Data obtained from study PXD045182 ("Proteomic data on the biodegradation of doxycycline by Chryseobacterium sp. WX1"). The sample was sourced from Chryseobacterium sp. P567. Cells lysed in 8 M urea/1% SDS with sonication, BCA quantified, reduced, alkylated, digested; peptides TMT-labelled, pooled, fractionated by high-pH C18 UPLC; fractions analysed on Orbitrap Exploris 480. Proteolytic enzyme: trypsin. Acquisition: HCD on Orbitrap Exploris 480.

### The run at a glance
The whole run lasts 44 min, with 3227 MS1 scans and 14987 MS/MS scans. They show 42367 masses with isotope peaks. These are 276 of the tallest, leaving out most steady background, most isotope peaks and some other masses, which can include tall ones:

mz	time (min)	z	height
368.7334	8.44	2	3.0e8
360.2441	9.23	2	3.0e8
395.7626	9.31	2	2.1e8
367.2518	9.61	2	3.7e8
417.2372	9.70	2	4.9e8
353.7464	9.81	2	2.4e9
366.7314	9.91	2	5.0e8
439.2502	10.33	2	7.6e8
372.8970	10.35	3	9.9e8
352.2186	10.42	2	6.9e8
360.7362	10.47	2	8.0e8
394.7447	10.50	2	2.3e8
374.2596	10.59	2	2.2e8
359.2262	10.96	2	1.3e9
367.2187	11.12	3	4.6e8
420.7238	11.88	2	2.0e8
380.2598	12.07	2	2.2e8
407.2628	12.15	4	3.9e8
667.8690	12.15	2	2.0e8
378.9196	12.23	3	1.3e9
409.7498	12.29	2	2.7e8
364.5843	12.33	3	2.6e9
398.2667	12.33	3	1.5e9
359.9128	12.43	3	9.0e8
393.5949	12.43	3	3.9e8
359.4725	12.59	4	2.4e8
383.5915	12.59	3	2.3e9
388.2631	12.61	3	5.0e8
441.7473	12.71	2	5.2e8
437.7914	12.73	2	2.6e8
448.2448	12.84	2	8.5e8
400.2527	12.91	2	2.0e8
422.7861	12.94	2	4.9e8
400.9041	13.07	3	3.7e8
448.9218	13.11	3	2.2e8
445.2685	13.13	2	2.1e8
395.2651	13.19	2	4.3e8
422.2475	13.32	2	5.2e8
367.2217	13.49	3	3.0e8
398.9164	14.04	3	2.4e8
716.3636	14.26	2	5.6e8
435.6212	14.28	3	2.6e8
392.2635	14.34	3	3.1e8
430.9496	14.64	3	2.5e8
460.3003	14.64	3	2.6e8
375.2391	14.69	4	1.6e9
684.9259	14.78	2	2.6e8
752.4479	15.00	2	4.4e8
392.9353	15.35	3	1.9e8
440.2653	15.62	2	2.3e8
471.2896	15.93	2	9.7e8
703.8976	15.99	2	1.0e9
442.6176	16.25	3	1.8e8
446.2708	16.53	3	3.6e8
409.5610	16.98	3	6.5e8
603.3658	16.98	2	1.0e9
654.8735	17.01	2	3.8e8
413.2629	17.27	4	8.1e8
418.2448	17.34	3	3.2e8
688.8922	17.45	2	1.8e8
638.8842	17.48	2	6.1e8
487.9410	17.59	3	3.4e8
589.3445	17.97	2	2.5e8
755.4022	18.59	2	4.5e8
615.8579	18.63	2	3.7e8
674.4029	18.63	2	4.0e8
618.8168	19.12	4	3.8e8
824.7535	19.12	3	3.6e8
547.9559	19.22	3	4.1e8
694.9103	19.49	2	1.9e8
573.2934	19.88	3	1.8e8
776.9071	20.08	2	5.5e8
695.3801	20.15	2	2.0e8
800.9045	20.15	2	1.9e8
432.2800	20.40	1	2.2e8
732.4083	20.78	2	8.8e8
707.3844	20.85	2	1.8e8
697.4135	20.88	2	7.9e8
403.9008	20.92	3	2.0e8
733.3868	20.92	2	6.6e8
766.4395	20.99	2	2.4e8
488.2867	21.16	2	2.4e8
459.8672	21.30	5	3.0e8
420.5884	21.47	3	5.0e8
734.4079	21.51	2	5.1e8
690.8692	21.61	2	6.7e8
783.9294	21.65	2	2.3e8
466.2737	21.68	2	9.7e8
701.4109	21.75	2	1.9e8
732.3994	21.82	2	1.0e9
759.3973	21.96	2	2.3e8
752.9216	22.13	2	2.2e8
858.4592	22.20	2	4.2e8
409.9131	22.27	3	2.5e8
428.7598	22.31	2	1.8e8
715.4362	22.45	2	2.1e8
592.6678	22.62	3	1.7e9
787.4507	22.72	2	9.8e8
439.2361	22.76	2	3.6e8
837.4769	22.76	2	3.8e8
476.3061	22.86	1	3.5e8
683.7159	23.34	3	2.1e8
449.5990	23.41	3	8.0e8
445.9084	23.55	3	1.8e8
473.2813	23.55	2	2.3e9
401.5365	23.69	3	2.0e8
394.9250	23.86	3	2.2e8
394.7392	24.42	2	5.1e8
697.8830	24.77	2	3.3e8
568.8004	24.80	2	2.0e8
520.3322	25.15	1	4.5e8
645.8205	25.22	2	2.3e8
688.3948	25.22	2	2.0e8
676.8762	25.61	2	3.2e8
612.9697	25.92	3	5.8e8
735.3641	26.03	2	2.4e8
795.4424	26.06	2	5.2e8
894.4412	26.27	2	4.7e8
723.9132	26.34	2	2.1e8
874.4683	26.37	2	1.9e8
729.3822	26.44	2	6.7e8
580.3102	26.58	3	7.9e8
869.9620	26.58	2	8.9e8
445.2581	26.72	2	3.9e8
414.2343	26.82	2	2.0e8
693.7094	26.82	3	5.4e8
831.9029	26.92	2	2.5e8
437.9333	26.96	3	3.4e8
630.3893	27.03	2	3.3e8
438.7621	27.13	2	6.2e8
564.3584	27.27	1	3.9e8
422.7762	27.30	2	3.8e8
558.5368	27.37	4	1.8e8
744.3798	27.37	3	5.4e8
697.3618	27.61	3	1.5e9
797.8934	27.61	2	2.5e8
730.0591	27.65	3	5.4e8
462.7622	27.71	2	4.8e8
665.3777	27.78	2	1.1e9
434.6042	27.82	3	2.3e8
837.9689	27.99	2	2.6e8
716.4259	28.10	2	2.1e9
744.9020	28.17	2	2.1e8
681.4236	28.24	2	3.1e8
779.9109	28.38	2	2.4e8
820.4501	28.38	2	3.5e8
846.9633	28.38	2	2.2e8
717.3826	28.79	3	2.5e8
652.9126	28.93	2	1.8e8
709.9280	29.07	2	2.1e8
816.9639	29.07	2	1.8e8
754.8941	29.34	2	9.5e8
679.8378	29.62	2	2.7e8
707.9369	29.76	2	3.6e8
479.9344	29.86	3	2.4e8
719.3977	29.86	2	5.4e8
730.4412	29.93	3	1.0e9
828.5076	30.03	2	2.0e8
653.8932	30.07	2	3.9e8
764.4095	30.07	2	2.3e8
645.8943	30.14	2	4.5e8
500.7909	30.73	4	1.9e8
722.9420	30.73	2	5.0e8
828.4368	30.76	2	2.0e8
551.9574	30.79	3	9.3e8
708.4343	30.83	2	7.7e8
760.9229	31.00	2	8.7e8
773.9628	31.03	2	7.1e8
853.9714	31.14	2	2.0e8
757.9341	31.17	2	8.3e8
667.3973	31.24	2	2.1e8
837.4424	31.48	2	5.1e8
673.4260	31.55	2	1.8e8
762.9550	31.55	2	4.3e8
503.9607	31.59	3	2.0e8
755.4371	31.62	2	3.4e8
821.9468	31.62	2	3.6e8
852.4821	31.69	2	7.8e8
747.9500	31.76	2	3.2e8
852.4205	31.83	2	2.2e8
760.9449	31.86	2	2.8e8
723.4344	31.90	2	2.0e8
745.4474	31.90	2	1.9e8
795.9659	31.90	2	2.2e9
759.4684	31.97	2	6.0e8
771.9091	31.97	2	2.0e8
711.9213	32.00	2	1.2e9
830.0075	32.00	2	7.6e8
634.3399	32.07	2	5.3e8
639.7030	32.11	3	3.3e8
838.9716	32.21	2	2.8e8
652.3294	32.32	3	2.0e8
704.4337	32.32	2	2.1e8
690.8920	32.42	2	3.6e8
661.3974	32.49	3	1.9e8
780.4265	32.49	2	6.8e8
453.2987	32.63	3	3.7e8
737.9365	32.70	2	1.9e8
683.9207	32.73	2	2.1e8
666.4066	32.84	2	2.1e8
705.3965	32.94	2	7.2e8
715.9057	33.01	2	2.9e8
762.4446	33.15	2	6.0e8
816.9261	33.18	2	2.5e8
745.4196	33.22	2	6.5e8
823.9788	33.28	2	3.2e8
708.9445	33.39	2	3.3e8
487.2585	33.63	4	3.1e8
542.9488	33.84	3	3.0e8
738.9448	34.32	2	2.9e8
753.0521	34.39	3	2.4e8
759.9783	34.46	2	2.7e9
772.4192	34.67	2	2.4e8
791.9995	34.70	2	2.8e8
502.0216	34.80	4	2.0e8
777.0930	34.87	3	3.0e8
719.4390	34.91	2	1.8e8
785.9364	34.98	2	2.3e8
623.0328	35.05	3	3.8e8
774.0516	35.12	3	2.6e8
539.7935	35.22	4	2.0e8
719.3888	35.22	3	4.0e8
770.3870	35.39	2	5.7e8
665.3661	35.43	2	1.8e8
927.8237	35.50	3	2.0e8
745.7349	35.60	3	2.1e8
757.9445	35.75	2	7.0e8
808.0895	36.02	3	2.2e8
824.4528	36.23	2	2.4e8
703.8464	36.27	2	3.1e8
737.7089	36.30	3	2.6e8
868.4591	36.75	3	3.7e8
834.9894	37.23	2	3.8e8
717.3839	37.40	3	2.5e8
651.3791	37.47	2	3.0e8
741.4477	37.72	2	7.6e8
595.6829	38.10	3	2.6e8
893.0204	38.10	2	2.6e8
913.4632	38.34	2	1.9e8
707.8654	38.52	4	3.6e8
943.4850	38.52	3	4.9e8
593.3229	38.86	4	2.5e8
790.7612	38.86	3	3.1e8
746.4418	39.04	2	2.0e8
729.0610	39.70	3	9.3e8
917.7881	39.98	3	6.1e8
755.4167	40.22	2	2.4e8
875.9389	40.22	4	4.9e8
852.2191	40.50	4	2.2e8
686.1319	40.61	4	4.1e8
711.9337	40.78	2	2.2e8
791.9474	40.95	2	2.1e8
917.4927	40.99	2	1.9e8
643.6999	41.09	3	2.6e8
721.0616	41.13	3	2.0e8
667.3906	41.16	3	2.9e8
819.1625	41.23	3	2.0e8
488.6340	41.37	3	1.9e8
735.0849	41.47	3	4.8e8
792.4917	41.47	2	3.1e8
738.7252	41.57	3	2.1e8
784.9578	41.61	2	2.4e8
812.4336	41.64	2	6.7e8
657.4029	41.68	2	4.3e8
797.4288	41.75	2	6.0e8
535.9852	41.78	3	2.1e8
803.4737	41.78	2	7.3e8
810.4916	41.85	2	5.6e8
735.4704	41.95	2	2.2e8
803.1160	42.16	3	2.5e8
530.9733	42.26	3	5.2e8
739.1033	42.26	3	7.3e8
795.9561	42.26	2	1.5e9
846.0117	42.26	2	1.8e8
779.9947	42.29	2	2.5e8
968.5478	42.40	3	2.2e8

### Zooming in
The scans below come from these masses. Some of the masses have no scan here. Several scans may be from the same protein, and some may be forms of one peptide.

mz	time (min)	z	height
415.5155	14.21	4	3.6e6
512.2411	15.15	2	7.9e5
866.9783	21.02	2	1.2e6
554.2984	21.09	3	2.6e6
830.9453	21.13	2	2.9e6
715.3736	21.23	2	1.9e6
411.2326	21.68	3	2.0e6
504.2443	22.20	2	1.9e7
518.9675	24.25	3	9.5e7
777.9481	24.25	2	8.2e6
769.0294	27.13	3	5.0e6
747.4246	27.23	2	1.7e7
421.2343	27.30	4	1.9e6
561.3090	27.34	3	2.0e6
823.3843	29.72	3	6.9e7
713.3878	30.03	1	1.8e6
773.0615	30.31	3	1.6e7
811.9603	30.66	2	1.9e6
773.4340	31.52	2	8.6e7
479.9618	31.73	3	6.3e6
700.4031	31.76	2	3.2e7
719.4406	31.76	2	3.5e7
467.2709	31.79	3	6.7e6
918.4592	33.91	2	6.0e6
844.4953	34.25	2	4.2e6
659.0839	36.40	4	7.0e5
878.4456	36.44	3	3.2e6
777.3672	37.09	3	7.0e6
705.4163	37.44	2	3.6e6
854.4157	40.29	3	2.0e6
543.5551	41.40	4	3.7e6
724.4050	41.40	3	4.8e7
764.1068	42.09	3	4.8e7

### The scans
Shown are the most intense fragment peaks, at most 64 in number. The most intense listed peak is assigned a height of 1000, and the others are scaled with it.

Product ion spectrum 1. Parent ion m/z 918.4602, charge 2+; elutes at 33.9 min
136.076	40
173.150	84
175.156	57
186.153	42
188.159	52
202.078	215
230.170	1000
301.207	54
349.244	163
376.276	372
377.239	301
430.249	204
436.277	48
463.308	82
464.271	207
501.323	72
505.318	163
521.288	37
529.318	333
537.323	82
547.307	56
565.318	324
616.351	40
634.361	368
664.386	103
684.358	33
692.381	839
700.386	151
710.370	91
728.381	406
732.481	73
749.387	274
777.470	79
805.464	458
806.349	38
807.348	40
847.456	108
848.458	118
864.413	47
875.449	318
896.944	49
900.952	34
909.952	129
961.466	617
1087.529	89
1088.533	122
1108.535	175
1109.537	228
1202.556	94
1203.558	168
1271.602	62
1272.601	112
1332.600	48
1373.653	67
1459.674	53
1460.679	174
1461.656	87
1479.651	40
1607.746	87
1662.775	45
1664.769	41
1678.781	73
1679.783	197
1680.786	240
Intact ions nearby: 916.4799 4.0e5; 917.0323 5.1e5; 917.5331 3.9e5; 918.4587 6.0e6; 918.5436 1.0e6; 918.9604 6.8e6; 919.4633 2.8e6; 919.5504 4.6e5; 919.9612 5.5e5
Annotation: 376.276 is y1; 505.318 is y2; 634.361 is y3; 749.387 is y4; 864.413 is y5; 961.466 is y6; 1108.535 is y7; 1271.602 is y8; 1459.674 is y10; 377.239 is b1; 464.271 is b2; 565.318 is b3; 728.381 is b4; 875.449 is b5; 1087.529 is b7; 1202.556 is b8; 616.351 is y3-18; 547.307 is b3-18; 710.370 is b4-18; 349.244 is a1; 436.277 is a2; 537.323 is a3; 700.386 is a4; 847.456 is a5; 909.952 is p-17^2+; 136.076 is Imm-Y; 230.170 is cleaved tag; 848.458 is a5 iso1; 1109.537 is y7 iso1
Proposed sequence: (tmt)-FSTYFPDDEEK(tmt)
Probability correct: 0.99

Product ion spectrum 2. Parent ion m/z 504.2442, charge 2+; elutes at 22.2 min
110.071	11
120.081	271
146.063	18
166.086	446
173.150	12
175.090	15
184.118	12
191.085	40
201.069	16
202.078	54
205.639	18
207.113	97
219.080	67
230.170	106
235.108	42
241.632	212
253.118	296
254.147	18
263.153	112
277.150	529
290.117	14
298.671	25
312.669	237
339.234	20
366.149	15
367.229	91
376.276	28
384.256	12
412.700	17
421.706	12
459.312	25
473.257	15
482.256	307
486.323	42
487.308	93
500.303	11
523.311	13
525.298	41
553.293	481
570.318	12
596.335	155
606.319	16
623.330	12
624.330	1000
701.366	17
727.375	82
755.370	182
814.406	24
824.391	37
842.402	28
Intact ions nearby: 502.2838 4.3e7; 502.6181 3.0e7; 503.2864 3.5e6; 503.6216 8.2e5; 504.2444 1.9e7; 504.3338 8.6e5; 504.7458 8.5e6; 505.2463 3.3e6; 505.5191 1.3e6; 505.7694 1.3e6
Annotation: 166.086 is y1; 253.118 is y2; 367.229 is b1; 482.256 is b2; 553.293 is b3; 624.330 is b4; 312.669 is b4^2+; 755.370 is b5; 842.402 is b6; 421.706 is b6^2+; 235.108 is y2-18; 366.149 is y3-18; 606.319 is b4-18; 824.391 is b6-18; 412.700 is b6-18^2+; 339.234 is a1; 525.298 is a3; 596.335 is a4; 727.375 is a5; 814.406 is a6; 191.085 is int MS-28; 201.069 is int MS-18; 219.080 is int MS; 290.117 is int AMS; 110.071 is Imm-H; 120.081 is Imm-F; 230.170 is cleaved tag
Proposed sequence: (tmt)-HDAAMSF
Probability correct: 0.99

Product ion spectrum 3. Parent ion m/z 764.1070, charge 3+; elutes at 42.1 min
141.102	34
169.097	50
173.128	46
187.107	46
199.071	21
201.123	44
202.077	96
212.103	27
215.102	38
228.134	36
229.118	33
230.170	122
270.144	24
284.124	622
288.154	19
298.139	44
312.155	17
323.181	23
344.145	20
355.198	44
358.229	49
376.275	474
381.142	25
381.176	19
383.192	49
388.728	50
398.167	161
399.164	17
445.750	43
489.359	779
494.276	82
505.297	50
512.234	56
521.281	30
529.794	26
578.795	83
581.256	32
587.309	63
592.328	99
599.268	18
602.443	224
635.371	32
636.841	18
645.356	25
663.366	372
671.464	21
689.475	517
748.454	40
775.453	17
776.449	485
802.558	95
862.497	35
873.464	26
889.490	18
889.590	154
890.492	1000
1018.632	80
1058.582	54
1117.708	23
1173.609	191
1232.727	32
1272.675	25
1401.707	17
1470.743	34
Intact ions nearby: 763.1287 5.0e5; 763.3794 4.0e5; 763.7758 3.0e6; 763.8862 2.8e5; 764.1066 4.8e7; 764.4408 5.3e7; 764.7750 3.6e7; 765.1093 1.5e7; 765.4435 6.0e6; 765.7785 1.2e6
Annotation: 376.275 is y1; 489.359 is y2; 602.443 is y3; 689.475 is y4; 802.558 is y5; 889.590 is y6; 1018.632 is y7; 1117.708 is y8; 1232.727 is y9; 358.229 is b1; 505.297 is b2; 592.328 is b3; 663.366 is b4; 776.449 is b5; 890.492 is b6; 1058.582 is b8; 1173.609 is b9; 1272.675 is b10; 1401.707 is b11; 671.464 is y4-18; 645.356 is b4-18; 873.464 is b6-17; 1470.743 is b12-18; 635.371 is a4; 748.454 is a5; 862.497 is a6; 141.102 is int PA-28; 169.097 is int PA; 173.128 is int SI-28; 187.107 is int DV-28; 201.123 is int SI; 212.103 is int NP; 215.102 is int DV; 228.134 is int IN; 229.118 is int VE; 270.144 is int SIS-18; 284.124 is int PAD; 288.154 is int SIS; 344.145 is int DVE; 383.192 is int PADV; 398.167 is int NPAD; 512.234 is int PADVE; 599.268 is int PADVES; 230.170 is cleaved tag
Proposed sequence: (tmt)-QFSAINPADVESISILK(tmt)
Probability correct: 0.99

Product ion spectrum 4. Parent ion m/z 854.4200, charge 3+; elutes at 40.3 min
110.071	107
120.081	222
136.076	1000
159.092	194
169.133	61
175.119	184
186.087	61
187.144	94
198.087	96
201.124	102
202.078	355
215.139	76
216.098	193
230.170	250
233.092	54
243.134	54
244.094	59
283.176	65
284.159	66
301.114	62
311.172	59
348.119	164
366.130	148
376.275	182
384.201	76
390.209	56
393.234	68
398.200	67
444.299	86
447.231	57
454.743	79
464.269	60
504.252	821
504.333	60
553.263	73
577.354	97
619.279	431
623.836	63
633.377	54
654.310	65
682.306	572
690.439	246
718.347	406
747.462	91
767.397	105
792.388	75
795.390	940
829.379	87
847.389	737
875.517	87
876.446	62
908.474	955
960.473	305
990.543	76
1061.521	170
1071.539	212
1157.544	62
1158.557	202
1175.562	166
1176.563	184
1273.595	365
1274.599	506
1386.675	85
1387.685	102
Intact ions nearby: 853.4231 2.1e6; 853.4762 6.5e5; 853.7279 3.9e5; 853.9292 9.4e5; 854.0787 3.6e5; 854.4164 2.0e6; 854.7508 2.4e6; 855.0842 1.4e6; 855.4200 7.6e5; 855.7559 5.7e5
Annotation: 175.119 is y1; 390.209 is y4; 447.231 is y5; 504.252 is y6; 619.279 is y7; 718.347 is y8; 847.389 is y9; 960.473 is y10; 1061.521 is y11; 1175.562 is y12; 393.234 is b1; 553.263 is b2; 682.306 is b3; 795.390 is b4; 908.474 is b5; 1071.539 is b6; 1273.595 is b8; 1386.675 is b9; 829.379 is y9-18; 1157.544 is y12-18; 654.310 is a3; 767.397 is a4; 187.144 is int TI-28; 198.087 is int NT-18; 215.139 is int TI; 216.098 is int NT; 243.134 is int EI; 348.119 is int YSD-18; 366.130 is int YSD; 136.076 is Imm-Y; 230.170 is cleaved tag; 1176.563 is y12 iso1; 1274.599 is b8 iso1; 1387.685 is b9 iso1
Proposed sequence: (tmt)-YC(cam)EIIYSDLNTIEVN(deam)GGGSAR
Probability correct: 0.99

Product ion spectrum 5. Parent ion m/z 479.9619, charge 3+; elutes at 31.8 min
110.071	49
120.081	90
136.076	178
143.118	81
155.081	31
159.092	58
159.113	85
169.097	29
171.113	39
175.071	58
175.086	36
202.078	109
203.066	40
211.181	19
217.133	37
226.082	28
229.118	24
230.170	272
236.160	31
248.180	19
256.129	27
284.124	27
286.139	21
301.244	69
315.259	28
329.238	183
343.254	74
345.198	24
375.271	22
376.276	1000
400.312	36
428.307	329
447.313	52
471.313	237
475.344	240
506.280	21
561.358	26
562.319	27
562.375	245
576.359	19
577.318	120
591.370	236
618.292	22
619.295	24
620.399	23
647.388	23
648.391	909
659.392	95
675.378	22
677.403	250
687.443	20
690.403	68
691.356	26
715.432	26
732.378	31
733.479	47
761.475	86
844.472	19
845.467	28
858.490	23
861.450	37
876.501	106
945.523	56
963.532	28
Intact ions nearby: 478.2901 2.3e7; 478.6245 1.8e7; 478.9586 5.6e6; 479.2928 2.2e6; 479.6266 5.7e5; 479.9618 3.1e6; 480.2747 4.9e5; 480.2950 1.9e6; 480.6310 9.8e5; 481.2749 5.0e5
Annotation: 376.276 is y1; 475.344 is y2; 562.375 is y3; 677.403 is y4; 329.238 is b1; 428.307 is b2; 591.370 is b3; 648.391 is b4; 761.475 is b5; 876.501 is b6; 963.532 is b7; 659.392 is y4-18; 858.490 is b6-18; 945.523 is b7-18; 301.244 is a1; 400.312 is a2; 620.399 is a4; 733.479 is a5; 143.118 is int GI-28; 171.113 is int GI; 175.071 is int DS-28; 203.066 is int DS; 229.118 is int ID; 286.139 is int GID; 136.076 is Imm-Y; 230.170 is cleaved tag
Proposed sequence: (tmt)-VVYGIDSVK(tmt)
Probability correct: 0.99

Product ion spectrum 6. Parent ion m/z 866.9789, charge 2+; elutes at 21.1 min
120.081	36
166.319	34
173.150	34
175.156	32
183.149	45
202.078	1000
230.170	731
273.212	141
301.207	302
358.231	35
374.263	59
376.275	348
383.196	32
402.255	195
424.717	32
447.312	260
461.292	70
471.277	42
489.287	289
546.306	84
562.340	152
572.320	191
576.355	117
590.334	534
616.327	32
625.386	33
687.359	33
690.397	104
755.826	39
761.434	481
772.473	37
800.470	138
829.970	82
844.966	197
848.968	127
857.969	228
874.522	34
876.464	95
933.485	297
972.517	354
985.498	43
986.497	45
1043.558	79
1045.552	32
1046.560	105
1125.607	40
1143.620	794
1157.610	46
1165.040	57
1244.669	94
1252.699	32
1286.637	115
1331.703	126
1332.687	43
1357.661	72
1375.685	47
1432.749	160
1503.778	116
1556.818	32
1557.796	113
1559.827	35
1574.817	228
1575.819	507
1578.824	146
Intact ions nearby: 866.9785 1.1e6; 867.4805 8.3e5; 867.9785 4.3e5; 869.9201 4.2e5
Annotation: 376.275 is y1; 447.312 is y2; 576.355 is y3; 690.397 is y4; 761.434 is y5; 876.464 is y6; 933.485 is y7; 1046.560 is y8; 1143.620 is y9; 1244.669 is y10; 1331.703 is y11; 1432.749 is y12; 301.207 is b1; 402.255 is b2; 489.287 is b3; 590.334 is b4; 800.470 is b6; 972.517 is b8; 1043.558 is b9; 1157.610 is b10; 1286.637 is b11; 1125.607 is y9-18; 471.277 is b3-18; 273.212 is a1; 374.263 is a2; 461.292 is a3; 562.340 is a4; 772.473 is a6; 857.969 is p-18^2+; 383.196 is int PIGD; 230.170 is cleaved tag
Proposed sequence: (tmt)-ATSTPIGDANEAK(tmt)
Probability correct: 0.99

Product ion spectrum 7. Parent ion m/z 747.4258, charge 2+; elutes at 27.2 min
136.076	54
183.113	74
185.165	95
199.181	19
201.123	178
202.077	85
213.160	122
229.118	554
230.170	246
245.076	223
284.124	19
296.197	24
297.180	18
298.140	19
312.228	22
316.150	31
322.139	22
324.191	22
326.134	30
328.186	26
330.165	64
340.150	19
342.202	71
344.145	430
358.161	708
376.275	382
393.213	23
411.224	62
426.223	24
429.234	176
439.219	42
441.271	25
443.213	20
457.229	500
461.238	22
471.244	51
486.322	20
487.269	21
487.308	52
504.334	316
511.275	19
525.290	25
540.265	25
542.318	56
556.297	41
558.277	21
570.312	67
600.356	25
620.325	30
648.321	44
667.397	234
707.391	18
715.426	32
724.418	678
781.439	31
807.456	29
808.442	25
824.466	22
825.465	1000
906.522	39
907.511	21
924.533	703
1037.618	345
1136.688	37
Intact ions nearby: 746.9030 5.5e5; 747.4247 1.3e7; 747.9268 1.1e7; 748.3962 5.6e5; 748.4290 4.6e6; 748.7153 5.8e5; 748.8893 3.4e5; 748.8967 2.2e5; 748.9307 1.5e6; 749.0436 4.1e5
Annotation: 376.275 is y1; 504.334 is y2; 667.397 is y3; 724.418 is y4; 825.465 is y5; 924.533 is y6; 1037.618 is y7; 1136.688 is y8; 229.118 is b2; 358.161 is b3; 457.229 is b4; 570.312 is b5; 486.322 is y2-18; 487.308 is y2-17; 707.391 is y4-17; 807.456 is y5-18; 808.442 is y5-17; 906.522 is y6-18; 907.511 is y6-17; 340.150 is b3-18; 439.219 is b4-18; 201.123 is a2; 330.165 is a3; 429.234 is a4; 542.318 is a5; 185.165 is int VI-28; 213.160 is int VI; 245.076 is int DE; 312.228 is int VIV; 322.139 is int TGY; 324.191 is int EVI-18; 326.134 is int DEV-18; 342.202 is int EVI; 344.145 is int DEV; 441.271 is int EVIV; 136.076 is Imm-Y; 230.170 is cleaved tag
Proposed sequence: IDEVIVTGYQK(tmt)
Probability correct: 0.99

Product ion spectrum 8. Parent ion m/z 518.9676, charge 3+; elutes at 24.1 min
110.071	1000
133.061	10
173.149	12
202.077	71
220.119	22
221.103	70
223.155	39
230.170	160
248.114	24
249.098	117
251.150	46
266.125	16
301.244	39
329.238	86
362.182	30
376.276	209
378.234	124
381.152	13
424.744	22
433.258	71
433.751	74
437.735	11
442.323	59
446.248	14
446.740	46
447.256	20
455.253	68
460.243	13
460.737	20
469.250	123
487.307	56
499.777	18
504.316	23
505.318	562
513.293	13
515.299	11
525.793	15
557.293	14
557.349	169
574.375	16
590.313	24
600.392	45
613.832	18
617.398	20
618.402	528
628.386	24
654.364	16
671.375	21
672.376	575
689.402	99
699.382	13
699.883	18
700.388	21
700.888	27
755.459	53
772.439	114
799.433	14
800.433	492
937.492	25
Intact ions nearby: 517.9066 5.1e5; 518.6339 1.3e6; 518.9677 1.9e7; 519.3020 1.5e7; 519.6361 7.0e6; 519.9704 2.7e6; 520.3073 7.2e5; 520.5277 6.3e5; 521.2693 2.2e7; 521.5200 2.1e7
Annotation: 376.276 is y1; 505.318 is y2; 618.402 is y3; 755.459 is y4; 378.234 is y4^2+; 499.777 is y6^2+; 557.293 is y7^2+; 613.832 is y8^2+; 329.238 is b1; 442.323 is b2; 557.349 is b3; 672.376 is b4; 800.433 is b5; 937.492 is b6; 469.250 is b6^2+; 525.793 is b7^2+; 590.313 is b8^2+; 487.307 is y2-18; 600.392 is y3-18; 433.258 is y5-18^2+; 433.751 is y5-17^2+; 654.364 is b4-18; 460.243 is b6-18^2+; 460.737 is b6-17^2+; 301.244 is a1; 772.439 is a5; 513.293 is p-17^3+; 223.155 is int HL-28; 251.150 is int HL; 266.125 is int QH; 381.152 is int DQH; 110.071 is Imm-H; 230.170 is cleaved tag
Proposed sequence: (tmt)-VLDDQHLEK(tmt)
Probability correct: 0.99

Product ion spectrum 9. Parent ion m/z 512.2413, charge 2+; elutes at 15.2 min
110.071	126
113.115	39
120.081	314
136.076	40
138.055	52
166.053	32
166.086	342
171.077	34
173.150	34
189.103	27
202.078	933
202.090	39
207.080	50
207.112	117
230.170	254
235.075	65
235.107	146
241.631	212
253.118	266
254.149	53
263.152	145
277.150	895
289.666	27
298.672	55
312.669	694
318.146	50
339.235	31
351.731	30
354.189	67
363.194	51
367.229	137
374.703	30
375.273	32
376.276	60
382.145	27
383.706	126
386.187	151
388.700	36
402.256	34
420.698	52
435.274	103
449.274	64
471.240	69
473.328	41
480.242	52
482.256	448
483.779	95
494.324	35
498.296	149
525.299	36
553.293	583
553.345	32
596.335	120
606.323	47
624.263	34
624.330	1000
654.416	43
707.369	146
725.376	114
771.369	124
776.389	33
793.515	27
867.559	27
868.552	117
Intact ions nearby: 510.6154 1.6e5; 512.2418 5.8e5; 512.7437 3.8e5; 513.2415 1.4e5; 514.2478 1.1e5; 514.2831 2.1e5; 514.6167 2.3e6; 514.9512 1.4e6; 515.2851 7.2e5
Against scan 2, this peptide measures about 15.99 Da heavier. Recurring here: that scan's b1, b2, b3, b4, b4^2+, y1 and y2. Shifted by that mass: that scan's b5 to 771.369.
Annotation: 166.086 is y1; 253.118 is y2; 367.229 is b1; 482.256 is b2; 553.293 is b3; 624.330 is b4; 312.669 is b4^2+; 771.369 is b5; 386.187 is b5^2+; 235.107 is y2-18; 382.145 is y3-18; 606.323 is b4-18; 707.369 is b5-64; 420.698 is b6-18^2+; 339.235 is a1; 525.299 is a3; 596.335 is a4; 480.242 is p-64^2+; 207.080 is int M(ox)S-28; 235.075 is int M(ox)S; 110.071 is Imm-H; 120.081 is Imm-F; 230.170 is cleaved tag
Proposed sequence: (tmt)-HDAAM(ox)SF
Probability correct: 0.99

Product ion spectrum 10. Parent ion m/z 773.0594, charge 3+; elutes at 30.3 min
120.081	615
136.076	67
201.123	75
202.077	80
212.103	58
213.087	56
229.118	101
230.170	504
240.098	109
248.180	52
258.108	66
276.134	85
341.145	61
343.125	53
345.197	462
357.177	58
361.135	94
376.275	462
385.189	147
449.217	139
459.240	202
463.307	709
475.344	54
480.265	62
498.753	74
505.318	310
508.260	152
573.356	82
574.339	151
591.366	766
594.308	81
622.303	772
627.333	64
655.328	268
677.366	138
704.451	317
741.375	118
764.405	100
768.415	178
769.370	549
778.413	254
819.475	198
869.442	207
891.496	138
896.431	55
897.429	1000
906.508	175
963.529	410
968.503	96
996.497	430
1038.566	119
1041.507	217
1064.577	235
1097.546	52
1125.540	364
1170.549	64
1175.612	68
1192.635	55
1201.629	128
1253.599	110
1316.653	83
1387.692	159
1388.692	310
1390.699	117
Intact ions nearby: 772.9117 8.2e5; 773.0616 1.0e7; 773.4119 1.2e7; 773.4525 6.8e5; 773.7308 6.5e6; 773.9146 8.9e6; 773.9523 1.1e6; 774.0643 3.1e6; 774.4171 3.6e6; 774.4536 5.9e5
Annotation: 376.275 is y1; 463.307 is y2; 591.366 is y3; 704.451 is y4; 819.475 is y5; 906.508 is y6; 963.529 is y7; 1064.577 is y8; 1192.635 is y9; 345.197 is b1; 459.240 is b2; 622.303 is b3; 769.370 is b4; 897.429 is b5; 996.497 is b6; 1125.540 is b7; 1253.599 is b8; 573.356 is y3-18; 574.339 is y3-17; 1175.612 is y9-17; 594.308 is a3; 741.375 is a4; 968.503 is a6; 1097.546 is a7; 201.123 is int VE-28; 229.118 is int VE; 240.098 is int EQ-18; 258.108 is int EQ; 276.134 is int FQ; 357.177 is int QVE; 361.135 is int TGSD; 120.081 is Imm-F; 136.076 is Imm-Y; 230.170 is cleaved tag
Proposed sequence: (tmt)-N(deam)NYFQVEQTGSDIQSK(tmt)
Probability correct: 0.90
Also possible: (tmt)-NN(deam)YFQVEQTGSDIQSK(tmt) 0.10
The doubt is over which residue is modified.

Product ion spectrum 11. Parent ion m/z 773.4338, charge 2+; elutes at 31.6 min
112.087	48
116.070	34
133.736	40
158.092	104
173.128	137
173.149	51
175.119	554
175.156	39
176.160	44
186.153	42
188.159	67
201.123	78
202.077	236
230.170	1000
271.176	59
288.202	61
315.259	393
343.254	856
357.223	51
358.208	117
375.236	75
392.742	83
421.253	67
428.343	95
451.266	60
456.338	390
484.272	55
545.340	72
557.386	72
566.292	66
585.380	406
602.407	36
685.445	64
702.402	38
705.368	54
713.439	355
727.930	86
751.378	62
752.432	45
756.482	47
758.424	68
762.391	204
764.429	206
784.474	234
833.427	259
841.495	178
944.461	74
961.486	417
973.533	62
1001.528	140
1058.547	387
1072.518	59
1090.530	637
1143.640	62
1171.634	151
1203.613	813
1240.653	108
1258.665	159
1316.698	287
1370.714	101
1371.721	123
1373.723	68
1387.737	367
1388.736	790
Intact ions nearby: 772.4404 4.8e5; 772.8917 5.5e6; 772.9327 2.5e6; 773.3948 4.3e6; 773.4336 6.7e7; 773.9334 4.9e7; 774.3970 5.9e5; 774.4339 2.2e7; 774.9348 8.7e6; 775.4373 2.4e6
Annotation: 175.119 is y1; 288.202 is y2; 375.236 is y3; 545.340 is y5; 705.368 is y6; 762.391 is y7; 833.427 is y8; 961.486 is y9; 1090.530 is y10; 1203.613 is y11; 343.254 is b1; 456.338 is b2; 585.380 is b3; 713.439 is b4; 784.474 is b5; 841.495 is b6; 1001.528 is b7; 1058.547 is b8; 1171.634 is b9; 1258.665 is b10; 158.092 is y1-17; 271.176 is y2-17; 357.223 is y3-18; 358.208 is y3-17; 944.461 is y9-17; 1072.518 is y10-18; 1240.653 is b10-18; 315.259 is a1; 428.343 is a2; 557.386 is a3; 685.445 is a4; 756.482 is a5; 973.533 is a7; 1143.640 is a9; 764.429 is p-18^2+; 173.128 is int IS-28; 201.123 is int IS; 112.087 is Imm-R-17; 230.170 is cleaved tag
Proposed sequence: (tmt)-LIEQAGC(cam)GISIR
Probability correct: 0.99

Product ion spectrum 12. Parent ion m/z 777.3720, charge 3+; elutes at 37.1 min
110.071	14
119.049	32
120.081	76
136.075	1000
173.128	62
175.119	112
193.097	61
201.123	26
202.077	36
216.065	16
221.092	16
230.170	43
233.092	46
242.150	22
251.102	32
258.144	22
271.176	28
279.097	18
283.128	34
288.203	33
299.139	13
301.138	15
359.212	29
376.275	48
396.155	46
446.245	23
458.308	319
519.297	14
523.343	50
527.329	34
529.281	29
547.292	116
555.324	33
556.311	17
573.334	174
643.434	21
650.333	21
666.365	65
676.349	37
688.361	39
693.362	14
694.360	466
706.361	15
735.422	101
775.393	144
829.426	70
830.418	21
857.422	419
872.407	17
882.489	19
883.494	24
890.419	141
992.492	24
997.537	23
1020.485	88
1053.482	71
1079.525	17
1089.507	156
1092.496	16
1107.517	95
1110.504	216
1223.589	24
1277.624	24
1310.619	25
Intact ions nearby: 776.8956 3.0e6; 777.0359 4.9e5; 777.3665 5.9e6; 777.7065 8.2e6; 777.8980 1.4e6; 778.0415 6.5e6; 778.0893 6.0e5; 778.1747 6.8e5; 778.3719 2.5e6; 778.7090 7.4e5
Annotation: 175.119 is y1; 288.203 is y2; 458.308 is y4; 573.334 is y5; 688.361 is y6; 775.393 is y7; 890.419 is y8; 1053.482 is y9; 1110.504 is y10; 1223.589 is y11; 1310.619 is y12; 359.212 is b1; 446.245 is b2; 547.292 is b3; 694.360 is b4; 857.422 is b5; 1020.485 is b6; 1107.517 is b7; 1277.624 is b9; 271.176 is y2-17; 556.311 is y5-17; 872.407 is y8-18; 1092.496 is y10-18; 529.281 is b3-18; 676.349 is b4-18; 1089.507 is b7-18; 519.297 is a3; 666.365 is a4; 829.426 is a5; 992.492 is a6; 1079.525 is a7; 173.128 is int SL-28; 193.097 is int GY-28; 201.123 is int SL; 221.092 is int GY; 233.092 is int YS-18; 251.102 is int YS; 258.144 is int SLG; 279.097 is int YD; 120.081 is Imm-F; 136.075 is Imm-Y; 230.170 is cleaved tag
Proposed sequence: (tmt)-ESTFYYSLGYDSDN(deam)GIIR
Probability correct: 0.99

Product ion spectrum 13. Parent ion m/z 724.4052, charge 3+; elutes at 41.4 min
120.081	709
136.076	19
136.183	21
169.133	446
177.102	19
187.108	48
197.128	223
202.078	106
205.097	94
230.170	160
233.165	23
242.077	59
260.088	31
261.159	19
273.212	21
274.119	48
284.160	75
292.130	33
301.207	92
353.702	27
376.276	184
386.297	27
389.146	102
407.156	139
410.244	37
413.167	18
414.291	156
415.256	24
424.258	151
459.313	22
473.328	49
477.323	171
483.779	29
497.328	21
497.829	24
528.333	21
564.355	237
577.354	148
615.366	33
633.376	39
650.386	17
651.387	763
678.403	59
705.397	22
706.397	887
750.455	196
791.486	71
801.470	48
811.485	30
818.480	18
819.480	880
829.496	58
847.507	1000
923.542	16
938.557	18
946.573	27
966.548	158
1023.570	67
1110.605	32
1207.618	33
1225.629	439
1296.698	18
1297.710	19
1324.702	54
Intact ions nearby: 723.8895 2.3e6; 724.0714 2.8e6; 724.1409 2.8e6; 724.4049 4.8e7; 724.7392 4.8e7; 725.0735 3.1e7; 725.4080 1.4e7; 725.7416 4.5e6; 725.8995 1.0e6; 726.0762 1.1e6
Annotation: 376.276 is y1; 477.323 is y2; 564.355 is y3; 651.387 is y4; 750.455 is y5; 847.507 is y6; 424.258 is y6^2+; 946.573 is y7; 301.207 is b1; 414.291 is b2; 577.354 is b3; 706.397 is b4; 819.480 is b5; 966.548 is b6; 1023.570 is b7; 1110.605 is b8; 1225.629 is b9; 1324.702 is b10; 459.313 is y2-18; 633.376 is y4-18; 829.496 is y6-18; 415.256 is y6-18^2+; 801.470 is b5-18; 1207.618 is b9-18; 273.212 is a1; 386.297 is a2; 678.403 is a4; 791.486 is a5; 938.557 is a6; 1296.698 is a10; 169.133 is int VP-28; 177.102 is int FG-28; 187.108 is int VS; 197.128 is int VP; 205.097 is int FG; 233.165 is int IF-28; 242.077 is int GSD-18; 260.088 is int GSD; 261.159 is int IF; 274.119 is int FGS-18; 284.160 is int PVS; 292.130 is int FGS; 407.156 is int FGSD; 120.081 is Imm-F; 136.076 is Imm-Y; 230.170 is cleaved tag; 1297.710 is a10 iso1
Proposed sequence: (tmt)-AIYEIFGSDVPVSSTK(tmt)
Probability correct: 0.99

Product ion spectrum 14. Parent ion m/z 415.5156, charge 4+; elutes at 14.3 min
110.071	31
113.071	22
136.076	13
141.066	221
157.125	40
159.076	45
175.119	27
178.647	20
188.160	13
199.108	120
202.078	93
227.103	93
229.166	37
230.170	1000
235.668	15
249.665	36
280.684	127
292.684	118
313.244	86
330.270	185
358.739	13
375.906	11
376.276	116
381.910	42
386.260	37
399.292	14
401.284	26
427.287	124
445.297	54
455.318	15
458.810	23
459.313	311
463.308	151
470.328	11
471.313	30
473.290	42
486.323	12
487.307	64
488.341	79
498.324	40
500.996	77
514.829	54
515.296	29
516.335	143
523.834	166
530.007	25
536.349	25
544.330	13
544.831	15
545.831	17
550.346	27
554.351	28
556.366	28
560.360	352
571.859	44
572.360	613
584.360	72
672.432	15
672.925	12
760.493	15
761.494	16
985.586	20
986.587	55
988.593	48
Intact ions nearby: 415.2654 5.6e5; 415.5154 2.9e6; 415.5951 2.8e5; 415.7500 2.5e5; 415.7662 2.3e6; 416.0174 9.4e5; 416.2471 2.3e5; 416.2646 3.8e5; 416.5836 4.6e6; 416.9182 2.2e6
Annotation: 376.276 is y1; 463.308 is y2; 560.360 is y3; 280.684 is y3^2+; 459.313 is y4^2+; 523.834 is y5^2+; 572.360 is y6^2+; 381.910 is y6^3+; 500.996 is y7^3+; 530.007 is y8^3+; 159.076 is b2; 516.335 is b3; 550.346 is b6^2+; 445.297 is y2-18; 514.829 is y5-18^2+; 141.066 is b2-18; 498.324 is b3-18; 249.665 is b3-18^2+; 488.341 is a3; 199.108 is int PE-28; 227.103 is int PE; 455.318 is int K(tmt)P; 487.307 is int EK(tmt); 584.360 is int K(tmt)PE; 230.170 is cleaved tag
Proposed sequence: ASK(tmt)PEK(tmt)PSK(tmt)
Probability correct: 0.99

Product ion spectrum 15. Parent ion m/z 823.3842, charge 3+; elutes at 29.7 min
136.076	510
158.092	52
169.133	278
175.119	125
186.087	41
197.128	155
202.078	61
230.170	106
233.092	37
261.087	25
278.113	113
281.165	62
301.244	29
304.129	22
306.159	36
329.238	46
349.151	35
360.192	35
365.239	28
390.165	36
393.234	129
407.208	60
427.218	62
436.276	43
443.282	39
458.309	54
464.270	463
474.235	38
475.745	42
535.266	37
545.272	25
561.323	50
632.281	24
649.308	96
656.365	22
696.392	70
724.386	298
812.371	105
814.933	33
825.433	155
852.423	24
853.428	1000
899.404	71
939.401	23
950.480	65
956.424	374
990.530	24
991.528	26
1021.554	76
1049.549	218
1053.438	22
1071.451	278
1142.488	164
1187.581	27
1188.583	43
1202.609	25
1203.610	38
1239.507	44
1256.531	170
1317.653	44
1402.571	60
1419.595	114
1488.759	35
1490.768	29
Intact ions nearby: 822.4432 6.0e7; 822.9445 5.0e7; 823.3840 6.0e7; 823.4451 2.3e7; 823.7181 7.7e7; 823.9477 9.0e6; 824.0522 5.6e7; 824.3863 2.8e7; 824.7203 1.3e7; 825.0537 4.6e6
Annotation: 175.119 is y1; 306.159 is y2; 407.208 is y3; 535.266 is y4; 649.308 is y5; 812.371 is y6; 899.404 is y7; 956.424 is y8; 1071.451 is y9; 1142.488 is y10; 1256.531 is y11; 1419.595 is y12; 393.234 is b1; 464.270 is b2; 561.323 is b3; 724.386 is b4; 853.428 is b5; 950.480 is b6; 1049.549 is b7; 158.092 is y1-17; 632.281 is y5-17; 939.401 is y8-17; 1053.438 is y9-18; 1239.507 is y11-17; 1402.571 is y12-17; 365.239 is a1; 436.276 is a2; 696.392 is a4; 825.433 is a5; 1021.554 is a7; 169.133 is int PV-28; 186.087 is int NA; 197.128 is int PV; 278.113 is int YN; 349.151 is int YNA; 360.192 is int PVY; 390.165 is int PYE; 474.235 is int PVYN; 545.272 is int PVYNA; 136.076 is Imm-Y; 230.170 is cleaved tag
Proposed sequence: (tmt)-YAPYEPVYNADGSYNQTMR
Probability correct: 0.99

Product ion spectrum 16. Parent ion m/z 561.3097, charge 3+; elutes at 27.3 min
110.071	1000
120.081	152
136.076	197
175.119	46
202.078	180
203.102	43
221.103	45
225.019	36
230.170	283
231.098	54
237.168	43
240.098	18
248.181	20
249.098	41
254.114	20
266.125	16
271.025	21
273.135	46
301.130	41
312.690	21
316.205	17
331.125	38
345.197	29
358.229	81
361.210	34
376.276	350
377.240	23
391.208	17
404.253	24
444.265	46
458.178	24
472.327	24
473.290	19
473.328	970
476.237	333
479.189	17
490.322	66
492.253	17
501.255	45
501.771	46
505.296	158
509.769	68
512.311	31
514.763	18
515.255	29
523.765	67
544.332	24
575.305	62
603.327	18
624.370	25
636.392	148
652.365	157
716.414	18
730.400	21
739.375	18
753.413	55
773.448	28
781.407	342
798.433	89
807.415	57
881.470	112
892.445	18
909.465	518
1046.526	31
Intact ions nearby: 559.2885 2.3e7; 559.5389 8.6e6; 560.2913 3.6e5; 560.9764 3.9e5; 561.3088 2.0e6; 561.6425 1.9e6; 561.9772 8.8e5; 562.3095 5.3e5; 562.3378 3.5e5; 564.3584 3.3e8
Annotation: 376.276 is y1; 473.328 is y2; 237.168 is y2^2+; 636.392 is y3; 773.448 is y4; 358.229 is b1; 505.296 is b2; 652.365 is b3; 781.407 is b4; 909.465 is b5; 1046.526 is b6; 523.765 is b6^2+; 892.445 is b5-17; 514.763 is b6-18^2+; 515.255 is b6-17^2+; 624.370 is a3; 753.413 is a4; 881.470 is a5; 266.125 is int QH; 273.135 is int HY-28; 301.130 is int HY; 110.071 is Imm-H; 120.081 is Imm-F; 136.076 is Imm-Y; 230.170 is cleaved tag
Proposed sequence: (tmt)-QFFEQHYPK(tmt)
Probability correct: 0.99

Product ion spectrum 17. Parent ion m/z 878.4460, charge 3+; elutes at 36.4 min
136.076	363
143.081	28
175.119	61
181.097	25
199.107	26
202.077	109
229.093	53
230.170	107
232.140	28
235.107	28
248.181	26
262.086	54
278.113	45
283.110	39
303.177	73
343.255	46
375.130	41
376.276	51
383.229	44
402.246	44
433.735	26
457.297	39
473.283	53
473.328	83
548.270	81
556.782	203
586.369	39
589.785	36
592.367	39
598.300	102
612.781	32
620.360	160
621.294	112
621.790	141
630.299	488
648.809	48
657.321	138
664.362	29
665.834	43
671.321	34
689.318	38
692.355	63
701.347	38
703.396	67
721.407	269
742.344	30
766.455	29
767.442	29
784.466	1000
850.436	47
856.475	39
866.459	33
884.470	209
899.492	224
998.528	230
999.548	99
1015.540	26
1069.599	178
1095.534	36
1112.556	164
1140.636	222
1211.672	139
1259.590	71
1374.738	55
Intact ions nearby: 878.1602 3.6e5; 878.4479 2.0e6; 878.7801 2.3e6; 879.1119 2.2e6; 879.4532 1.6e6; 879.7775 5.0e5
Annotation: 175.119 is y1; 232.140 is y2; 303.177 is y3; 402.246 is y4; 473.283 is y5; 586.369 is y6; 784.466 is y8; 899.492 is y9; 1069.599 is y11; 1140.636 is y12; 1211.672 is y13; 1374.738 is y14; 343.255 is b1; 457.297 is b3; 620.360 is b4; 721.407 is b5; 884.470 is b6; 1112.556 is b8; 1259.590 is b9; 766.455 is y8-18; 767.442 is y8-17; 703.396 is b5-18; 866.459 is b6-18; 1095.534 is b8-17; 592.367 is a4; 856.475 is a6; 143.081 is int AA; 181.097 is int PT-18; 199.107 is int PT; 229.093 is int NN; 235.107 is int YA; 262.086 is int NM(ox); 278.113 is int YN; 383.229 is int PTLA; 136.076 is Imm-Y; 230.170 is cleaved tag
Proposed sequence: (tmt)-LGGYTYNNM(ox)YAAAVDPTLAVAGR
Probability correct: 0.99

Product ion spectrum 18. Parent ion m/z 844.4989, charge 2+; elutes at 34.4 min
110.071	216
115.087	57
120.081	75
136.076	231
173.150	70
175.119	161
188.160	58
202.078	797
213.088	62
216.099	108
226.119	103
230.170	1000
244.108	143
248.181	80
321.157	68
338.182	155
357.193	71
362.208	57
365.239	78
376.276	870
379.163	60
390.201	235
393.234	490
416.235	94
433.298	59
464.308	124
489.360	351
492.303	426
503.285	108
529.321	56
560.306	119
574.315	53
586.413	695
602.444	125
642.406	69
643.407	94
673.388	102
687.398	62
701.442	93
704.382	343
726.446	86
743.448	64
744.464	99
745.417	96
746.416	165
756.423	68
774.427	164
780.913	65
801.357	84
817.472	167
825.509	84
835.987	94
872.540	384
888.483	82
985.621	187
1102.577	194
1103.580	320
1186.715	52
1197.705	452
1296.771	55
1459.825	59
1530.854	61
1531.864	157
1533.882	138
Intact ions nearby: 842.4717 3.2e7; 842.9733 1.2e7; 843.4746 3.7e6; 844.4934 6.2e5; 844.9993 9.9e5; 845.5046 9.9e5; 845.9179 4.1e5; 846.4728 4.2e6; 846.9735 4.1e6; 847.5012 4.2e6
Annotation: 376.276 is y1; 489.360 is y2; 586.413 is y3; 701.442 is y4; 390.201 is b1; 503.285 is b2; 560.306 is b3; 673.388 is b4; 888.483 is b6; 1102.577 is b8; 756.423 is b5-18; 362.208 is a1; 835.987 is p-17^2+; 230.170 is cleaved tag
Proposed sequence: (tmt)-C(cam)IGITNVDPIK(tmt)
Probability correct: 0.90

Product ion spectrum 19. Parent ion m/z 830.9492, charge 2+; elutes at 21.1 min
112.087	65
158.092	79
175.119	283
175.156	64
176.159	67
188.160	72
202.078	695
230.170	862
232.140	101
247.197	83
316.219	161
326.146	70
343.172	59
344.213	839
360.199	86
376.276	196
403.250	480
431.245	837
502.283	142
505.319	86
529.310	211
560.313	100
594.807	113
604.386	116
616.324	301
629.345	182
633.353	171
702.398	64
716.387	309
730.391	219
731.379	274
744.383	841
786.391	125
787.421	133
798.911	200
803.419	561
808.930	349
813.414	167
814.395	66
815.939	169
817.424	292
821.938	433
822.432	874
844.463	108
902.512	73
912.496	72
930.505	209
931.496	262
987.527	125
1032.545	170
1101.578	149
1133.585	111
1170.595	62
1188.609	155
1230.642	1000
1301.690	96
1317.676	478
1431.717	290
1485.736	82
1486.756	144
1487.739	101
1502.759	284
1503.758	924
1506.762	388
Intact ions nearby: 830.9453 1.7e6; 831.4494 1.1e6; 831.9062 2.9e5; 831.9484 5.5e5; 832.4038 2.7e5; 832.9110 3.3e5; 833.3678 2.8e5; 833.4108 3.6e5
Annotation: 175.119 is y1; 232.140 is y2; 360.199 is y3; 560.313 is y5; 731.379 is y7; 844.463 is y8; 931.496 is y9; 1032.545 is y10; 1133.585 is y11; 1230.642 is y12; 1317.676 is y13; 344.213 is b1; 431.245 is b2; 629.345 is b4; 730.391 is b5; 817.424 is b6; 930.505 is b7; 987.527 is b8; 1101.578 is b9; 1188.609 is b10; 1301.690 is b11; 158.092 is y1-17; 343.172 is y3-17; 912.496 is b7-18; 1170.595 is b10-18; 316.219 is a1; 403.250 is a2; 702.398 is a5; 902.512 is a7; 821.938 is p-18^2+; 822.432 is p-17^2+; 112.087 is Imm-R-17; 230.170 is cleaved tag
Proposed sequence: (tmt)-NSPTTSIGNSLQGR
Probability correct: 0.90

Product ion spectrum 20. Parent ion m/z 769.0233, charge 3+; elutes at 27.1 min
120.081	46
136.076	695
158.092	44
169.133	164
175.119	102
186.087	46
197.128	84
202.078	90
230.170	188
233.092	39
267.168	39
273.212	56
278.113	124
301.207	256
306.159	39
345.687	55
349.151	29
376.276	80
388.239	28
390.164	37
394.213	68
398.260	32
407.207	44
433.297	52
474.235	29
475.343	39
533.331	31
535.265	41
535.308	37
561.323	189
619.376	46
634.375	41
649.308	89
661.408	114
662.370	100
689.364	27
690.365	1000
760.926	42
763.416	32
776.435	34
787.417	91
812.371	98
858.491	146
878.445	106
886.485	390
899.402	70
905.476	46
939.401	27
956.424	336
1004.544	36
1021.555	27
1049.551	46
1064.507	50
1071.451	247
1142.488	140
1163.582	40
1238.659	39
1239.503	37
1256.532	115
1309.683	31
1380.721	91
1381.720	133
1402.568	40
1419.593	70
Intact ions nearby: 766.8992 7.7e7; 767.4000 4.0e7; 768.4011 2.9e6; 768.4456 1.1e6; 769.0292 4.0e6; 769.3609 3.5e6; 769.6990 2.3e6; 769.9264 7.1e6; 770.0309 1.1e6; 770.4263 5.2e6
Relative to scan 15, the neutral mass is about 163.08 Da lighter. The peaks in common include that scan's y5, y6, y7, y8, y9, y10, y11 and y12. Moved by the same mass: that scan's b7 to 886.485 (b6 here).
Annotation: 175.119 is y1; 306.159 is y2; 407.207 is y3; 535.265 is y4; 649.308 is y5; 812.371 is y6; 899.402 is y7; 956.424 is y8; 1071.451 is y9; 1142.488 is y10; 1256.532 is y11; 1419.593 is y12; 301.207 is b1; 398.260 is b2; 561.323 is b3; 690.365 is b4; 787.417 is b5; 886.485 is b6; 1049.551 is b7; 1163.582 is b8; 158.092 is y1-17; 939.401 is y8-17; 1239.503 is y11-17; 1402.568 is y12-17; 273.212 is a1; 533.331 is a3; 662.370 is a4; 858.491 is a6; 1021.555 is a7; 169.133 is int PV-28; 186.087 is int NA; 197.128 is int PV; 278.113 is int YN; 349.151 is int YNA; 390.164 is int PYE; 474.235 is int PVYN; 136.076 is Imm-Y; 230.170 is cleaved tag
Proposed sequence: (tmt)-APYEPVYNADGSYNQTMR
Probability correct: 0.90

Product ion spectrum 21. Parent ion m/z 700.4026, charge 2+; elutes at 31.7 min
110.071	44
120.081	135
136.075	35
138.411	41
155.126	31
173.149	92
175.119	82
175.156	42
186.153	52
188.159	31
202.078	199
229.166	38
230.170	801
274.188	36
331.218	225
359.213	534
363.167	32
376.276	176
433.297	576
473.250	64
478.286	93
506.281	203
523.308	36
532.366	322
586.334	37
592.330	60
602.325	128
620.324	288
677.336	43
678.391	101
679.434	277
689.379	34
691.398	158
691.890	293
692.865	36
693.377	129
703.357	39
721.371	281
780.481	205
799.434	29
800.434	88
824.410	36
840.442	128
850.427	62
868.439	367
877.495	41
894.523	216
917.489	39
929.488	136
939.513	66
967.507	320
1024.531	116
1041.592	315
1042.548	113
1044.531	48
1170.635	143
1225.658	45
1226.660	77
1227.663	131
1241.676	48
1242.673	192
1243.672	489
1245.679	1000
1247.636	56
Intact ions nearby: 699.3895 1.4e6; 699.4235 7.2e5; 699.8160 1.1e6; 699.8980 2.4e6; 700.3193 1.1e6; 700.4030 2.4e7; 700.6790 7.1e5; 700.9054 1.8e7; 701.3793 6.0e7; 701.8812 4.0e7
Annotation: 376.276 is y1; 433.297 is y2; 532.366 is y3; 679.434 is y4; 780.481 is y5; 894.523 is y6; 1041.592 is y7; 359.213 is b1; 506.281 is b2; 620.324 is b3; 721.371 is b4; 868.439 is b5; 967.507 is b6; 1024.531 is b7; 877.495 is y6-17; 703.357 is b4-18; 850.427 is b5-18; 331.218 is a1; 478.286 is a2; 592.330 is a3; 693.377 is a4; 840.442 is a5; 939.513 is a6; 691.398 is p-18^2+; 691.890 is p-17^2+; 363.167 is int FNT; 120.081 is Imm-F; 230.170 is cleaved tag
Proposed sequence: (tmt)-EFNTFVGK(tmt)
Probability correct: 0.99

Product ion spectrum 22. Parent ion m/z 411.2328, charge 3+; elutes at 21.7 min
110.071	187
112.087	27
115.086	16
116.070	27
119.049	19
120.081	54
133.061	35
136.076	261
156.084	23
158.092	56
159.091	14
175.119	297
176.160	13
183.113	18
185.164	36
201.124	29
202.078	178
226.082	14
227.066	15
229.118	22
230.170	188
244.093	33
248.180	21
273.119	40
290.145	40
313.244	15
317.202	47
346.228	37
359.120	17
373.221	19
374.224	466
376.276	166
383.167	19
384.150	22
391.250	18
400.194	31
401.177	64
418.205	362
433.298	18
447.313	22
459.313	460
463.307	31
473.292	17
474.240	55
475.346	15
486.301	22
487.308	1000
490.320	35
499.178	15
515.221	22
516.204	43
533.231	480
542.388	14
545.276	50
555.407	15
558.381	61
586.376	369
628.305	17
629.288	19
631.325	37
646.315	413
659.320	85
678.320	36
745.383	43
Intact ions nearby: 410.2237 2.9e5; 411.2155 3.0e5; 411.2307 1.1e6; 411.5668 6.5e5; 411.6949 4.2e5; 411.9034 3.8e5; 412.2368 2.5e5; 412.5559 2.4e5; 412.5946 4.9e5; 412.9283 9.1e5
Annotation: 175.119 is y1; 290.145 is y2; 418.205 is y3; 533.231 is y4; 646.315 is y5; 745.383 is y6; 317.202 is b1; 374.224 is b2; 487.308 is b3; 586.376 is b4; 158.092 is y1-17; 273.119 is y2-17; 400.194 is y3-18; 401.177 is y3-17; 515.221 is y4-18; 516.204 is y4-17; 628.305 is y5-18; 629.288 is y5-17; 346.228 is a2; 459.313 is a3; 558.381 is a4; 201.124 is int LD-28; 229.118 is int LD; 244.093 is int DQ; 359.120 is int DQD; 112.087 is Imm-R-17; 230.170 is cleaved tag
Proposed sequence: (tmt)-SGIVLDQDR
Probability correct: 0.99

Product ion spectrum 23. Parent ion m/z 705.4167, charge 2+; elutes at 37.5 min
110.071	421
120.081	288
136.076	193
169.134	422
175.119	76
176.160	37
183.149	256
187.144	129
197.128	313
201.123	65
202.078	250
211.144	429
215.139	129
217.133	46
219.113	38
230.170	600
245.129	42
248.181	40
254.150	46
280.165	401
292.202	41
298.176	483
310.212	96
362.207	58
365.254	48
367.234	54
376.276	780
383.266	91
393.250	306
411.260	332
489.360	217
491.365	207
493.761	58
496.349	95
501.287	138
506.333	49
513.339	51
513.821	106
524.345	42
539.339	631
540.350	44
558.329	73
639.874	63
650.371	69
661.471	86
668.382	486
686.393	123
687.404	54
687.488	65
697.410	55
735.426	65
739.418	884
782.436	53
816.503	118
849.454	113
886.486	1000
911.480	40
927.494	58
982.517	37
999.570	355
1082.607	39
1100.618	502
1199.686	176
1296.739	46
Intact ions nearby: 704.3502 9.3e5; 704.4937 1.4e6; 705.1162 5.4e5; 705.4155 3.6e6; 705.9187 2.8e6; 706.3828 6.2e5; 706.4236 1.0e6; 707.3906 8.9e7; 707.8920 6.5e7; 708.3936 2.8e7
Annotation: 376.276 is y1; 539.339 is y2; 668.382 is y3; 739.418 is y4; 886.486 is y5; 999.570 is y6; 1100.618 is y7; 1199.686 is y8; 1296.739 is y9; 211.144 is b2; 310.212 is b3; 411.260 is b4; 524.345 is b5; 650.371 is y3-18; 1082.607 is y7-18; 639.874 is y9-18^2+; 292.202 is b3-18; 393.250 is b4-18; 506.333 is b5-18; 183.149 is a2; 383.266 is a4; 496.349 is a5; 169.134 is int PV-28; 187.144 is int TL-28; 197.128 is int PV; 201.123 is int VT; 215.139 is int TL; 219.113 is int FA; 280.165 is int PVT-18; 298.176 is int PVT; 362.207 is int TLF; 558.329 is int PVTLF; 120.081 is Imm-F; 136.076 is Imm-Y; 230.170 is cleaved tag
Proposed sequence: IPVTLFAEYK(tmt)
Probability correct: 0.99

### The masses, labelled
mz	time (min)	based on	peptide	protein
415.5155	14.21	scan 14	ASK(tmt)PEK(tmt)PSK(tmt)	Erythromycin biosynthesis protein CIII-like C-terminal domain-containing protein (A0A411DKM4)
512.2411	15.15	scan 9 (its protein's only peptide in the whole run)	(tmt)-HDAAM(ox)SF	pyrB (rests on one peptide)
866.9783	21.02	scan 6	(tmt)-ATSTPIGDANEAK(tmt)	3-oxoacyl-[acyl-carrier-protein] synthase 1 (A0A411DP12)
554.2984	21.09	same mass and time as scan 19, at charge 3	(tmt)-NSPTTSIGNSLQGR	SusC/RagA family TonB-linked outer membrane protein (A0A411DJ50)
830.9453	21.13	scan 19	(tmt)-NSPTTSIGNSLQGR	SusC/RagA family TonB-linked outer membrane protein (A0A411DJ50)
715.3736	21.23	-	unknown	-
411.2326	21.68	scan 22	(tmt)-SGIVLDQDR	3-oxoacyl-[acyl-carrier-protein] synthase 1 (A0A411DP12)
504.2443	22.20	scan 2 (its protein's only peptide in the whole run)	(tmt)-HDAAMSF	pyrB (rests on one peptide)
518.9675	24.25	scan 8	(tmt)-VLDDQHLEK(tmt)	Alpha/beta hydrolase (A0A411DHZ7)
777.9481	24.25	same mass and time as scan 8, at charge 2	(tmt)-VLDDQHLEK(tmt)	Alpha/beta hydrolase (A0A411DHZ7)
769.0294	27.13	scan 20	(tmt)-APYEPVYNADGSYNQTMR	SusC/RagA family TonB-linked outer membrane protein (A0A411DJ50)
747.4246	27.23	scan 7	IDEVIVTGYQK(tmt)	SusC/RagA family TonB-linked outer membrane protein (A0A411DJ50)
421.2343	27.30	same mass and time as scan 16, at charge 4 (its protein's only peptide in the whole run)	(tmt)-QFFEQHYPK(tmt)	Haloacid dehalogenase-like hydrolase (A0A411DQX9) (rests on one peptide)
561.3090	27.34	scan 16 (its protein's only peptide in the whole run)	(tmt)-QFFEQHYPK(tmt)	Haloacid dehalogenase-like hydrolase (A0A411DQX9) (rests on one peptide)
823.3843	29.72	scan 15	(tmt)-YAPYEPVYNADGSYNQTMR	SusC/RagA family TonB-linked outer membrane protein (A0A411DJ50)
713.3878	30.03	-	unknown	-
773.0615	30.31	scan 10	(tmt)-N(deam)NYFQVEQTGSDIQSK(tmt) (site uncertain)	Amidinotransferase (A0A1Z3W7L0)
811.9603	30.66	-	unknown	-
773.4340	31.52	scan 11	(tmt)-LIEQAGC(cam)GISIR	Erythromycin biosynthesis protein CIII-like C-terminal domain-containing protein (A0A411DKM4)
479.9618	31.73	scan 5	(tmt)-VVYGIDSVK(tmt)	Erythromycin biosynthesis protein CIII-like C-terminal domain-containing protein (A0A411DKM4)
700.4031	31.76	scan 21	(tmt)-EFNTFVGK(tmt)	Amidinotransferase (A0A1Z3W7L0)
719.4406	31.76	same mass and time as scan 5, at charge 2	(tmt)-VVYGIDSVK(tmt)	Erythromycin biosynthesis protein CIII-like C-terminal domain-containing protein (A0A411DKM4)
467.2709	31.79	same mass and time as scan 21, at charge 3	(tmt)-EFNTFVGK(tmt)	Amidinotransferase (A0A1Z3W7L0)
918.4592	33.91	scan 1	(tmt)-FSTYFPDDEEK(tmt)	Alpha/beta hydrolase (A0A411DHZ7)
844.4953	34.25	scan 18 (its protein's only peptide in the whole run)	(tmt)-C(cam)IGITNVDPIK(tmt)	DNA polymerase III subunit alpha (A0A411DLM8) (rests on one peptide)
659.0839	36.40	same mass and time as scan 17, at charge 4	(tmt)-LGGYTYNNM(ox)YAAAVDPTLAVAGR	SusC/RagA family TonB-linked outer membrane protein (A0A411DJ50)
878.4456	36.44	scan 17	(tmt)-LGGYTYNNM(ox)YAAAVDPTLAVAGR	SusC/RagA family TonB-linked outer membrane protein (A0A411DJ50)
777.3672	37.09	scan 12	(tmt)-ESTFYYSLGYDSDN(deam)GIIR	SusC/RagA family TonB-linked outer membrane protein (A0A411DJ50)
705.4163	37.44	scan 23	IPVTLFAEYK(tmt)	SusC/RagA family TonB-linked outer membrane protein (A0A411DJ50)
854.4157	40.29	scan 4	(tmt)-YC(cam)EIIYSDLNTIEVN(deam)GGGSAR	Amidinotransferase (A0A1Z3W7L0)
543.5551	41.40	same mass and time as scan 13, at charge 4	(tmt)-AIYEIFGSDVPVSSTK(tmt)	3-oxoacyl-[acyl-carrier-protein] synthase 1 (A0A411DP12)
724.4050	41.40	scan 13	(tmt)-AIYEIFGSDVPVSSTK(tmt)	3-oxoacyl-[acyl-carrier-protein] synthase 1 (A0A411DP12)
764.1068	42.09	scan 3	(tmt)-QFSAINPADVESISILK(tmt)	SusC/RagA family TonB-linked outer membrane protein (A0A411DJ50)

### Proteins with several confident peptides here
- Scans 1 and 8: 2 peptides of Alpha/beta hydrolase (EU348_01825, A0A411DHZ7, Chryseobacterium indologenes). These scans cover residues 70-78 and 109-119 of its 260 residues.
- Scans 3, 7, 12, 15, 17, 19, 20 and 23: 8 peptides of SusC/RagA family TonB-linked outer membrane protein (EU348_04210, A0A411DJ50, Chryseobacterium indologenes). These scans cover residues 36-46, 67-80, 126-142, 251-268, 322-340, 361-370 and 788-810 of its 931 residues.
- Scans 4, 10 and 21: 3 peptides of Amidinotransferase (EG352_17385, A0A1Z3W7L0, Chryseobacterium indologenes). These scans cover residues 24-39, 43-50 and 276-296 of its 307 residues.
- Scans 5, 11 and 14: 3 peptides of Erythromycin biosynthesis protein CIII-like C-terminal domain-containing protein (EU348_06900, A0A411DKM4, Chryseobacterium indologenes). These scans cover residues 77-85, 395-403 and 730-741 of its 800 residues.
- Scans 6, 13 and 22: 3 peptides of 3-oxoacyl-[acyl-carrier-protein] synthase 1 (EU348_12945, A0A411DP12, Chryseobacterium indologenes). These scans cover residues 32-40 and 301-329 of its 406 residues.